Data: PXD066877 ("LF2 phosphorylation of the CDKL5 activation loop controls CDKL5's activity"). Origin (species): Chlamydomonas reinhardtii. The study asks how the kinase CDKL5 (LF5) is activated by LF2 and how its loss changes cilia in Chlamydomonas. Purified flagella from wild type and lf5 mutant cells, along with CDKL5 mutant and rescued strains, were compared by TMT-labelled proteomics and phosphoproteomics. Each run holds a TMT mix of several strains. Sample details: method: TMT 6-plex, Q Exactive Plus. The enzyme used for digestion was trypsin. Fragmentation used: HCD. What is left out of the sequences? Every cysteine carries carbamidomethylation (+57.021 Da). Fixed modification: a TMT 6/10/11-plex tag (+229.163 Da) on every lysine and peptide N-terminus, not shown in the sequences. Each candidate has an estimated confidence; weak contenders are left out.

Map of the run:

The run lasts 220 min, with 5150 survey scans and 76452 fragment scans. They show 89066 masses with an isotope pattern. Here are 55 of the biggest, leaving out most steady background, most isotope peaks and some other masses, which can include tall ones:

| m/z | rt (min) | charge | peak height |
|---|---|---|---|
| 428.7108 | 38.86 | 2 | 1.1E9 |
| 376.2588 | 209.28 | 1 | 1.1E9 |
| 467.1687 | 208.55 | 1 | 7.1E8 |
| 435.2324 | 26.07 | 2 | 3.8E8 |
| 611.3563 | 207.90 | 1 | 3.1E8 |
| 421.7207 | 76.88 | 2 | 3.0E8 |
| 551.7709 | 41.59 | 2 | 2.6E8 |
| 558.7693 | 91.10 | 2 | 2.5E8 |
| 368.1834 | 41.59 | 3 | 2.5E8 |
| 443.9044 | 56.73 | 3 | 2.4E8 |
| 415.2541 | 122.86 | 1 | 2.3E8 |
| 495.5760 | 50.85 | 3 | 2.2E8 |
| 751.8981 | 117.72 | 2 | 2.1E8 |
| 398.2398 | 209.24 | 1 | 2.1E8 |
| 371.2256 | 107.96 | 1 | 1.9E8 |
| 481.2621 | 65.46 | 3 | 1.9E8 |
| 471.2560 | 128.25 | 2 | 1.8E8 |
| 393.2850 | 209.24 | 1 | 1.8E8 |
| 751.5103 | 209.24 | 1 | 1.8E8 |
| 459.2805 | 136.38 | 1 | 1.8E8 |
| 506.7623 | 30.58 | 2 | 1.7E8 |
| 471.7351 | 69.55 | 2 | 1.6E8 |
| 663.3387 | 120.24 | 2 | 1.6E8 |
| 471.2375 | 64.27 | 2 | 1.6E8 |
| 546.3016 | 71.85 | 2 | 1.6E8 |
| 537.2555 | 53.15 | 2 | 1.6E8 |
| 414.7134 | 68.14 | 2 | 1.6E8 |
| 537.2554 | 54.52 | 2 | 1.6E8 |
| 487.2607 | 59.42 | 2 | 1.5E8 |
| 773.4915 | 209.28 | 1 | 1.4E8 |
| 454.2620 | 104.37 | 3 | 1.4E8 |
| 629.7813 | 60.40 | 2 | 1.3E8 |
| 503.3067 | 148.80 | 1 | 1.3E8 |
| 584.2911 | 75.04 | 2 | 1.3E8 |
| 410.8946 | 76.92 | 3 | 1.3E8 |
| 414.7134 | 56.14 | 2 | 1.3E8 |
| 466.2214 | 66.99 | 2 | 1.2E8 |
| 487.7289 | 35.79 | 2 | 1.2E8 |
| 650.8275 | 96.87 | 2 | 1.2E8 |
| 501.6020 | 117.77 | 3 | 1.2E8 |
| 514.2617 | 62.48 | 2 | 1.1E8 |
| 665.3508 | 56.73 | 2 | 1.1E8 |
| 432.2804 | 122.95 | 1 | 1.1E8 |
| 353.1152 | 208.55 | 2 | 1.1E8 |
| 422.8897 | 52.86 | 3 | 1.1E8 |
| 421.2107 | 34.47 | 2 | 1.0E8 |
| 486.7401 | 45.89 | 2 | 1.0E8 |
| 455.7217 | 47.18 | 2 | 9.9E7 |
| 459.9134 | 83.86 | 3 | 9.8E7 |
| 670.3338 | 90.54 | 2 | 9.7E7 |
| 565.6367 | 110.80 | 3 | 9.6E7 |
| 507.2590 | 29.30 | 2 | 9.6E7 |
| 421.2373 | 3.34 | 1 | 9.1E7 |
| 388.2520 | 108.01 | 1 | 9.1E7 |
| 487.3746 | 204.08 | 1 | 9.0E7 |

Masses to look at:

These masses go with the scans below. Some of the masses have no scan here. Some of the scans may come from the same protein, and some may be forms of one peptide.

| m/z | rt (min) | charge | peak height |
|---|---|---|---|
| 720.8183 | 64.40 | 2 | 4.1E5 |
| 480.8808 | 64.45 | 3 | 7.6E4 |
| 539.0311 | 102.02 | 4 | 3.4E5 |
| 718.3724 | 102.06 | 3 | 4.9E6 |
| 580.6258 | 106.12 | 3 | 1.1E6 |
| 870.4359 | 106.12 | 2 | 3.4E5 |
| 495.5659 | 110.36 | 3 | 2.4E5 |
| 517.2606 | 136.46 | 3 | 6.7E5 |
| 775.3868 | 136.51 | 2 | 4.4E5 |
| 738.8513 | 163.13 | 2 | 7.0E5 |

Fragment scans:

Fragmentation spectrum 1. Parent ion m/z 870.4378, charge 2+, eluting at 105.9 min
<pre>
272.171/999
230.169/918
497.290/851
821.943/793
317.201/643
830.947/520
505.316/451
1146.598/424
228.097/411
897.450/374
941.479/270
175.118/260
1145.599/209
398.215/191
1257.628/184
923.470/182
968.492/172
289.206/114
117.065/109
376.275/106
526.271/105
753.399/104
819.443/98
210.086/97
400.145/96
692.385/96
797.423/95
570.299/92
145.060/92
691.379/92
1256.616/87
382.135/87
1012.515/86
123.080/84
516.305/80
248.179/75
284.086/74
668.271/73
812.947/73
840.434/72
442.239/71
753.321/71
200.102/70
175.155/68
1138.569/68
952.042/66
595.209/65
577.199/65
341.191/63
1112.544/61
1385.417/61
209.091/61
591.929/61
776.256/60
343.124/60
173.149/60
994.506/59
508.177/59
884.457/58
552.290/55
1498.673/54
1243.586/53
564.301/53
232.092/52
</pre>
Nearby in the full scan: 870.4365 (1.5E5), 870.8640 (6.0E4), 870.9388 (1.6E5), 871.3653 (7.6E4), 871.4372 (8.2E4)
Putative peptide: SPT[Phospho]PTQQADEK (near certain, 98%)
From: PAS domain-containing protein (CHLRE_10g429750v5, A0A2K3D9S2)
Peak assignments: {"cleaved tag": 230.169, "b3-H3PO4": 497.290, "b1": 317.201, "y2": 505.316, "y8": 1145.599, "a1": 289.206, "y1": 376.275, "y5": 819.443, "y4": 691.379, "internal T[Phospho]PTQ": 508.177, "y8-H2O++": 564.301}

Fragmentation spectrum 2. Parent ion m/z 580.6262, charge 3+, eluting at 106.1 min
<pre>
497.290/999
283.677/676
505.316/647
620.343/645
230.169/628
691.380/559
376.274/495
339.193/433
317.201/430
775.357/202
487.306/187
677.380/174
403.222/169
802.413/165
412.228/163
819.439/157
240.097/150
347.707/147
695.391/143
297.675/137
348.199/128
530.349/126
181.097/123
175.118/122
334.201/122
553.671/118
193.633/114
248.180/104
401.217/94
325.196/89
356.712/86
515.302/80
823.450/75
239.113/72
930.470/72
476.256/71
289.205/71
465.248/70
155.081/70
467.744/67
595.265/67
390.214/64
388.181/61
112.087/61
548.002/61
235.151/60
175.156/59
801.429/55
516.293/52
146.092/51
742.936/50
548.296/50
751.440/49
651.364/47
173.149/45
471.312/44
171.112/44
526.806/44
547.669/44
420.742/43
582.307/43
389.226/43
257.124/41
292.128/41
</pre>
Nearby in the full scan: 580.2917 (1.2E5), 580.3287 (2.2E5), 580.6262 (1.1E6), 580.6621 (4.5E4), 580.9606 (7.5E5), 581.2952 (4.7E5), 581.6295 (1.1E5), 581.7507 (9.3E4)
Same neutral mass as scan 1, at another charge and at about the same time. The peaks in common include scan 1's b1, y1, y2, y4 and y5.
Putative peptide: SPT[Phospho]PTQQADEK (near certain, 98%)
From: PAS domain-containing protein (CHLRE_10g429750v5, A0A2K3D9S2)
Peak assignments: {"b3-H3PO4": 497.290, "y2": 505.316, "y3": 620.343, "cleaved tag": 230.169, "y4": 691.380, "y1": 376.274, "b1": 317.201, "b5-H2O": 775.357, "y2-H2O": 487.306, "y5-NH3": 802.413, "y5": 819.439, "b5-H3PO4": 695.391, "y5-H2O++": 401.217, "b6-H3PO4": 823.450, "y6-NH3": 930.470, "a1": 289.205, "y6-H2O++": 465.248, "b3": 595.265, "y5-H2O": 801.429, "internal QQ": 257.124}

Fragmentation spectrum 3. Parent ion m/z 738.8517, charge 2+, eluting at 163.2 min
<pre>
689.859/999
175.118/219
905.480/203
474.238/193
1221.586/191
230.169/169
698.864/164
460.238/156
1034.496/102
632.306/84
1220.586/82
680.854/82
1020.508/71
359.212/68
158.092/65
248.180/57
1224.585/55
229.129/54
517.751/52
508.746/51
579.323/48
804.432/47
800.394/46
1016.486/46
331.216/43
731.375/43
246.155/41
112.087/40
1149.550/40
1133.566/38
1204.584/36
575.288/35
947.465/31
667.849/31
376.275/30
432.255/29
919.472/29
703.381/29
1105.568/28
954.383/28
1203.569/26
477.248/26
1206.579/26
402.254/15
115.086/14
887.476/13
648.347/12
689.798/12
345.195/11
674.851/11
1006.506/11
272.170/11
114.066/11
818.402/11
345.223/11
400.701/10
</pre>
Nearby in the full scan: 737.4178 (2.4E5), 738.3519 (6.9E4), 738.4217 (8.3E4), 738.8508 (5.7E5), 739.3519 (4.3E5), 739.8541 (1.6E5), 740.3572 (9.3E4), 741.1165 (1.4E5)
Putative peptide: EDTGVS[Phospho]FSVAR (near certain, 99%)
From: PAS domain-containing protein (CHLRE_10g429750v5, A0A2K3D9S2)
Peak assignments: {"prec-H3PO4++": 689.859, "y1": 175.118, "y9-H3PO4": 905.480, "b2": 474.238, "cleaved tag": 230.169, "b8-H3PO4": 1034.496, "b4": 632.306, "y10-H3PO4": 1020.508, "b1": 359.212, "y1-NH3": 158.092, "y2-NH3": 229.129, "y5": 579.323, "y8-H3PO4": 804.432, "b6-H3PO4": 800.394, "a1": 331.216, "b5": 731.375, "y2": 246.155, "imm. R-NH3": 112.087, "b9-H3PO4": 1133.566, "b3": 575.288, "b7-H3PO4": 947.465, "y4": 432.255, "a5": 703.381, "y6-H3PO4": 648.347, "y3": 345.223}

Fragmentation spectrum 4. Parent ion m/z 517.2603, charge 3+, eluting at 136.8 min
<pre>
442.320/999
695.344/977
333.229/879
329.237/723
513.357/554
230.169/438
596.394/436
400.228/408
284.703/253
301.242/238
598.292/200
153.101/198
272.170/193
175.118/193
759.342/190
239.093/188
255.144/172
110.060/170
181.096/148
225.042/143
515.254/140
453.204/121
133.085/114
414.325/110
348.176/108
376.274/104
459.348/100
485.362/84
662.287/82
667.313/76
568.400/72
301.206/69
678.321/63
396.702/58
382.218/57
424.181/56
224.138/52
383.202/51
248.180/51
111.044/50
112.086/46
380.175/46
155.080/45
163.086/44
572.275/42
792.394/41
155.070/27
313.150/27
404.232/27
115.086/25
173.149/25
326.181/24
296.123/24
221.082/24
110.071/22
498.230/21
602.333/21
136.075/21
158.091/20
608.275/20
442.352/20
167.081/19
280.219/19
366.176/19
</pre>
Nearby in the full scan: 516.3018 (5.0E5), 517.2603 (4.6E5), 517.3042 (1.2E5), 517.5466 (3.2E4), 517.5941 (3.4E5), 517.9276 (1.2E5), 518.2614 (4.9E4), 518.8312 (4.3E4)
Putative peptide: VIAT[Phospho]PPM[Oxidation]DQPR (near certain, 99%)
From: PAS domain-containing protein (CHLRE_10g429750v5, A0A2K3D9S2)
Peak assignments: {"b2": 442.320, "y6-CH4SO": 695.344, "b1": 329.237, "b3": 513.357, "cleaved tag": 230.169, "b4-H3PO4": 596.394, "y3": 400.228, "a1": 301.242, "y5-CH4SO": 598.292, "y2": 272.170, "y1": 175.118, "y6": 759.342, "y2-NH3": 255.144, "y4": 515.254, "a2": 414.325, "y6-CH4SO++": 348.176, "a3": 485.362, "y5": 662.287, "y3-H2O": 382.218, "y3-NH3": 383.202, "imm. R-NH3": 112.086, "y6++": 380.175, "y7-CH4SO": 792.394, "y4-NH3": 498.230, "y1-NH3": 158.091}

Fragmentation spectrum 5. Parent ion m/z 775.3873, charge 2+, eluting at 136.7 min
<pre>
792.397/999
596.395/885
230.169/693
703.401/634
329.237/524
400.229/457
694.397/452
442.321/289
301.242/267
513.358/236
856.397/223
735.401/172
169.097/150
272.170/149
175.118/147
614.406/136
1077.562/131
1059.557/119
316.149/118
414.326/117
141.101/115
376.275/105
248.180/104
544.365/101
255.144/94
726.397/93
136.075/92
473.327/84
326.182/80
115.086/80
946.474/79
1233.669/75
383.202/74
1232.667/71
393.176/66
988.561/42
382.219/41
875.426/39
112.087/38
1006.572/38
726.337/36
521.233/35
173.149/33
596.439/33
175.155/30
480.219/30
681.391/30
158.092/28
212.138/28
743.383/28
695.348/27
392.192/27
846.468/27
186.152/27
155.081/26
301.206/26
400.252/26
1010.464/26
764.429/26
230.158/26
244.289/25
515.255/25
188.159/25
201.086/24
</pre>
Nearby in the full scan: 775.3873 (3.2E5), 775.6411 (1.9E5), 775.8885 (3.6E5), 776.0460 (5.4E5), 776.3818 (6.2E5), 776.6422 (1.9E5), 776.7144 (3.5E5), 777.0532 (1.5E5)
Same neutral mass as scan 4, at another charge and at about the same time. The peaks in common include scan 4's b1, b2, b3, y1, y2, y3 and y4.
Putative peptide: VIAT[Phospho]PPM[Oxidation]DQPR (near certain, 99%)
From: PAS domain-containing protein (CHLRE_10g429750v5, A0A2K3D9S2)
Peak assignments: {"y7-CH4SO": 792.397, "b4-H3PO4": 596.395, "cleaved tag": 230.169, "b1": 329.237, "y3": 400.229, "b2": 442.321, "a1": 301.242, "b3": 513.358, "y7": 856.397, "y2": 272.170, "y1": 175.118, "a2": 414.326, "y2-NH3": 255.144, "prec-H3PO4++": 726.397, "y3-NH3": 383.202, "y3-H2O": 382.219, "imm. R-NH3": 112.087, "y1-NH3": 158.092, "prec-CH4SO++": 743.383, "y6-CH4SO": 695.348, "y9-H3PO4": 1010.464, "y4": 515.255}

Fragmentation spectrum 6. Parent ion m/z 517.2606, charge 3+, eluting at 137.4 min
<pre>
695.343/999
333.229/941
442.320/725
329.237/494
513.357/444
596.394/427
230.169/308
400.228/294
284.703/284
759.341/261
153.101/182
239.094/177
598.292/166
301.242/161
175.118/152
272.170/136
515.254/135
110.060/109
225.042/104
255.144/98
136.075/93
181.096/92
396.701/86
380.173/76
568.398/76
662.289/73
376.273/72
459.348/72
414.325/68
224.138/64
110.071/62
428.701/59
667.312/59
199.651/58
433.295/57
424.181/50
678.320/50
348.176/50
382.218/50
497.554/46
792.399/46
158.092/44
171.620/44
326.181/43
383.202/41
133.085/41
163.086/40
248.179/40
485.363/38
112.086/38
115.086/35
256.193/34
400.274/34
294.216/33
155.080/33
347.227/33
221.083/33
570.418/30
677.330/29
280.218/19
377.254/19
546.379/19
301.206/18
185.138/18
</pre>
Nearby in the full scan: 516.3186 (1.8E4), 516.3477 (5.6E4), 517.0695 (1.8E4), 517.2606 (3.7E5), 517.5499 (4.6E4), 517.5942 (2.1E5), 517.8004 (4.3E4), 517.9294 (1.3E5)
Same neutral mass as scan 5, in a different charge state. Shared peaks include that scan's b1, b2, b3, y1, y2, y3 and y4.
Putative peptide: VIAT[Phospho]PPM[Oxidation]DQPR (near certain, 99%)
From: PAS domain-containing protein (CHLRE_10g429750v5, A0A2K3D9S2)
Peak assignments: {"y6-CH4SO": 695.343, "b2": 442.320, "b1": 329.237, "b3": 513.357, "b4-H3PO4": 596.394, "cleaved tag": 230.169, "y3": 400.228, "y6": 759.341, "y5-CH4SO": 598.292, "a1": 301.242, "y1": 175.118, "y2": 272.170, "y4": 515.254, "y2-NH3": 255.144, "y7-CH4SO++": 396.701, "y6++": 380.173, "y5": 662.289, "a2": 414.325, "y7++": 428.701, "y6-CH4SO++": 348.176, "y3-H2O": 382.218, "y7-CH4SO": 792.399, "y1-NH3": 158.092, "y3-NH3": 383.202, "a3": 485.363, "imm. R-NH3": 112.086}

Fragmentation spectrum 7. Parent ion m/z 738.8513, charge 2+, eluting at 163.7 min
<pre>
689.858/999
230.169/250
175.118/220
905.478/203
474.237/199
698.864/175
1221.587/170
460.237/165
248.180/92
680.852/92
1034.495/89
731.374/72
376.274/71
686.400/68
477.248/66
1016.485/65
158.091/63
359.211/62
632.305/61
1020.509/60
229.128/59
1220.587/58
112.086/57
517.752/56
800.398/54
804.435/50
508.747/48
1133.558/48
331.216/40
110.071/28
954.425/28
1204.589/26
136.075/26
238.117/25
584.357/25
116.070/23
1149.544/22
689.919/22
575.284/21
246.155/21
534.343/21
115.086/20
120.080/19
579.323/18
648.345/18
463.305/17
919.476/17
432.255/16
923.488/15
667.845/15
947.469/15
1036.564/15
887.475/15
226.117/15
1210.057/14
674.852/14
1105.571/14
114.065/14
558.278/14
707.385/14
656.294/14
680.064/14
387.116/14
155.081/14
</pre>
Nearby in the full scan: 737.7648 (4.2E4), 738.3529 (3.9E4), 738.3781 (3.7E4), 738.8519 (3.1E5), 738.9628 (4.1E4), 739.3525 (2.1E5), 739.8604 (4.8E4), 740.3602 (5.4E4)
Same precursor as scan 3. The peaks in common include that scan's b2, b3, b4, b5, y1, y2, y4 and y5.
Putative peptide: EDTGVS[Phospho]FSVAR (near certain, 99%)
From: PAS domain-containing protein (CHLRE_10g429750v5, A0A2K3D9S2)
Peak assignments: {"prec-H3PO4++": 689.858, "cleaved tag": 230.169, "y1": 175.118, "y9-H3PO4": 905.478, "b2": 474.237, "b8-H3PO4": 1034.495, "b5": 731.374, "y1-NH3": 158.091, "b1": 359.211, "b4": 632.305, "y10-H3PO4": 1020.509, "y2-NH3": 229.128, "imm. R-NH3": 112.086, "b6-H3PO4": 800.398, "y8-H3PO4": 804.435, "b9-H3PO4": 1133.558, "a1": 331.216, "b10-H3PO4": 1204.589, "b3": 575.284, "y2": 246.155, "imm. F": 120.080, "y5": 579.323, "y6-H3PO4": 648.345, "y4": 432.255, "b7-H3PO4": 947.469}

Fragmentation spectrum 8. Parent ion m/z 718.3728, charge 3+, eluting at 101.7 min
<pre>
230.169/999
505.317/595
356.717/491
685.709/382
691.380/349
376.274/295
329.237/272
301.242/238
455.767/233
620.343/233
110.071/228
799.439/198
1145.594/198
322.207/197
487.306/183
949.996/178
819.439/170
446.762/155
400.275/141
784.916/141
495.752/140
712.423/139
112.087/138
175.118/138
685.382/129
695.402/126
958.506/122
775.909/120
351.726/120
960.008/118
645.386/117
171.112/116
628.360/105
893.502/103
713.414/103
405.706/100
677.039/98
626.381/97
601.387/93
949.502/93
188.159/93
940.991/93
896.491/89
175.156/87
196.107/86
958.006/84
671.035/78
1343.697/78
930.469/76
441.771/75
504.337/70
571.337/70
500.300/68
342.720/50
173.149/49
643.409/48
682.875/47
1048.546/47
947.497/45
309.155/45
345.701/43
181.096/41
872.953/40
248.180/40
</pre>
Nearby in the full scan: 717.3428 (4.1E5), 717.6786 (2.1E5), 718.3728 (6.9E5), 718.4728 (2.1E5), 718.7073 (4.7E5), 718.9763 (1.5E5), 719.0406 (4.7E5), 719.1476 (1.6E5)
Against scan 1, the neutral mass is about 413.24 Da heavier. Recurring here: that scan's y1, y2, y4, y5 and y8.
Putative peptide: VASRS[Phospho]PTPTQQADEK (near certain, 99%)
From: PAS domain-containing protein (CHLRE_10g429750v5, A0A2K3D9S2)
Peak assignments: {"cleaved tag": 230.169, "y2": 505.317, "b5-H3PO4++": 356.717, "prec-H3PO4+++": 685.709, "y4": 691.380, "y1": 376.274, "b1": 329.237, "a1": 301.242, "b7-H3PO4++": 455.767, "y3": 620.343, "y8": 1145.594, "b4++": 322.207, "b3": 487.306, "y5": 819.439, "b2": 400.275, "y12-H3PO4++": 784.916, "b7-H2O++": 495.752, "b5-H3PO4": 712.423, "imm. R-NH3": 112.087, "b13-H3PO4++": 775.909, "b5++": 405.706, "b4-NH3": 626.381, "y10": 1343.697, "y6-NH3": 930.469, "b4": 643.409, "b11-H3PO4++": 682.875, "y7": 1048.546, "y6": 947.497}

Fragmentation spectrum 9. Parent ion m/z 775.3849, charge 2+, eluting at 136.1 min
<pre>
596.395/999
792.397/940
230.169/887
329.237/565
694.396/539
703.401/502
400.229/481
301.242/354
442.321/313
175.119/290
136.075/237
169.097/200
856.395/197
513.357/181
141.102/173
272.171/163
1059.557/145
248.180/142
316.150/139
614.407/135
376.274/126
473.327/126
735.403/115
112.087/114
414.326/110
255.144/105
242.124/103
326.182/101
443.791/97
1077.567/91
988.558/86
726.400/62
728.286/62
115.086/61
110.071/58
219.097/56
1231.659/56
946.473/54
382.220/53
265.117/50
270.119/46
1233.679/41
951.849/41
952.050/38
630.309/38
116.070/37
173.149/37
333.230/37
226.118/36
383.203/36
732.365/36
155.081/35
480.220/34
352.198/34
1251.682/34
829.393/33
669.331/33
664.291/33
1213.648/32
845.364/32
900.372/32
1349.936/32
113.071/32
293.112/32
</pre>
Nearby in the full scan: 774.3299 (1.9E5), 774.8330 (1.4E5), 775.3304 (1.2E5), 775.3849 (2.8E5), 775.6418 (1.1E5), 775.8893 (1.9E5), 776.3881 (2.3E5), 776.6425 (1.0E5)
The same neutral mass as scan 4, in a different charge state. Shared peaks include scan 4's b1, b2, b3, y1, y2 and y3.
Putative peptide: VIAT[Phospho]PPM[Oxidation]DQPR (near certain, 99%)
From: PAS domain-containing protein (CHLRE_10g429750v5, A0A2K3D9S2)
Peak assignments: {"b4-H3PO4": 596.395, "y7-CH4SO": 792.397, "cleaved tag": 230.169, "b1": 329.237, "y3": 400.229, "a1": 301.242, "b2": 442.321, "y1": 175.119, "y7": 856.395, "b3": 513.357, "y2": 272.171, "imm. R-NH3": 112.087, "a2": 414.326, "y2-NH3": 255.144, "prec-H3PO4++": 726.400, "y3-H2O": 382.220, "y3-NH3": 383.203}

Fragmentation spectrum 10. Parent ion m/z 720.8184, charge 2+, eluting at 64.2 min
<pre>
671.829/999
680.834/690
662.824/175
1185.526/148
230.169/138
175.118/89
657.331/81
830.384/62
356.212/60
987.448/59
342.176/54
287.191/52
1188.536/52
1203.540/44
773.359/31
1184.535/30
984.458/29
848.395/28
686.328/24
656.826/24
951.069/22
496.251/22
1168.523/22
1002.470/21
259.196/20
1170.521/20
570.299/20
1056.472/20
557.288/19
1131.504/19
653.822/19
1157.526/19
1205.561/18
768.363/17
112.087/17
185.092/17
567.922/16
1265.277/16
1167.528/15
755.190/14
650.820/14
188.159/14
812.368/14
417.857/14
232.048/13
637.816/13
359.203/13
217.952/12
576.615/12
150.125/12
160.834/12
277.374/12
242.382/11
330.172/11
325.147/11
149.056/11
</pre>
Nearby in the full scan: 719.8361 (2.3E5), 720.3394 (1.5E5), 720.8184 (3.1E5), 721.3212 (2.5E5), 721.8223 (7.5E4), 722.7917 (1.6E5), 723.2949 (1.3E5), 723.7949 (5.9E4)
Putative peptide: GS[Phospho]GGSESGPGPSR (near certain, 98%)
From: PAS domain-containing protein (CHLRE_10g429750v5, A0A2K3D9S2)
Peak assignments: {"prec-H3PO4++": 671.829, "cleaved tag": 230.169, "y1": 175.118, "y7": 657.331, "b8-H3PO4": 830.384, "b2-H3PO4": 356.212, "y11": 987.448, "y3-NH3": 342.176, "b1": 287.191, "b7-H3PO4": 773.359, "b10-H3PO4": 984.458, "b6-H3PO4": 686.328, "y5-NH3": 496.251, "a1": 259.196, "y6": 570.299, "y12-H3PO4": 1056.472, "b5-H3PO4": 557.288, "y8-H2O": 768.363, "imm. R-NH3": 112.087, "internal PS": 185.092, "y3": 359.203}

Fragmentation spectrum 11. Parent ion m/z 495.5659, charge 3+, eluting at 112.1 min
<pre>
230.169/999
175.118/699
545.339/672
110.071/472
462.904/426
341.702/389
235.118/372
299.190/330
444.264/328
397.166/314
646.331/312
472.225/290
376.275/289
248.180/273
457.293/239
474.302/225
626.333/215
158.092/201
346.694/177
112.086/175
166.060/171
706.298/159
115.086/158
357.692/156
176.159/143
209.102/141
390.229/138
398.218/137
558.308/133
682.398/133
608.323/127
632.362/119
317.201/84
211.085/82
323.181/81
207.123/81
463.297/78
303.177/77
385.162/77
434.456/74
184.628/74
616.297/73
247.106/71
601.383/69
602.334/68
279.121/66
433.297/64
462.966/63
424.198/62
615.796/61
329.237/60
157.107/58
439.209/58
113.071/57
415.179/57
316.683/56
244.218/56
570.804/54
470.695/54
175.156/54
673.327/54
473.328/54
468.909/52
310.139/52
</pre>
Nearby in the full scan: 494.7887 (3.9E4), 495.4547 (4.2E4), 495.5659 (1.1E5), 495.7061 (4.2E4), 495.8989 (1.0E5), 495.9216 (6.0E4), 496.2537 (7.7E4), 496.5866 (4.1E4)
Putative peptide: VDNDS[Phospho]WRQR (near certain, 99%)
From: PAS domain-containing protein (CHLRE_10g429750v5, A0A2K3D9S2)
Peak assignments: {"cleaved tag": 230.169, "y1": 175.118, "prec-H3PO4+++": 462.904, "b2": 444.264, "y7-H3PO4++": 472.225, "y1-NH3": 158.092, "imm. R-NH3": 112.086, "y5-H3PO4++": 357.692, "b3": 558.308, "y4++": 323.181, "y2": 303.177, "b1": 329.237, "y1-H2O": 157.107, "b4": 673.327}

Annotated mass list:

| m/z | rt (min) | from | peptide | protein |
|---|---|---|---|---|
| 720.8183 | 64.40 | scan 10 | GS[Phospho]GGSESGPGPSR | PAS domain-containing protein (A0A2K3D9S2) |
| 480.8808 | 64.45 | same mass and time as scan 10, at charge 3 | GS[Phospho]GGSESGPGPSR | PAS domain-containing protein (A0A2K3D9S2) |
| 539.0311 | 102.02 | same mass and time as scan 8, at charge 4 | VASRS[Phospho]PTPTQQADEK | PAS domain-containing protein (A0A2K3D9S2) |
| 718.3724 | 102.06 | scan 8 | VASRS[Phospho]PTPTQQADEK | PAS domain-containing protein (A0A2K3D9S2) |
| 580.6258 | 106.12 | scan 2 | SPT[Phospho]PTQQADEK | PAS domain-containing protein (A0A2K3D9S2) |
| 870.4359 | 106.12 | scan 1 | SPT[Phospho]PTQQADEK | PAS domain-containing protein (A0A2K3D9S2) |
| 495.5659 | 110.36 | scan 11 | VDNDS[Phospho]WRQR | PAS domain-containing protein (A0A2K3D9S2) |
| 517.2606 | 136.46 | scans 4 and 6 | VIAT[Phospho]PPM[Oxidation]DQPR | PAS domain-containing protein (A0A2K3D9S2) |
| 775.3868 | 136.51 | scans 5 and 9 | VIAT[Phospho]PPM[Oxidation]DQPR | PAS domain-containing protein (A0A2K3D9S2) |
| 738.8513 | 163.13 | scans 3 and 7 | EDTGVS[Phospho]FSVAR | PAS domain-containing protein (A0A2K3D9S2) |

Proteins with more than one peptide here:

- Scans 1, 2, 3, 4, 5, 6, 7, 8, 9, 10 and 11: 6 peptides of PAS domain-containing protein (CHLRE_10g429750v5, A0A2K3D9S2). These scans cover residues 12-24, 1339-1347, 1419-1429 and 1473-1498 of its 2865 residues.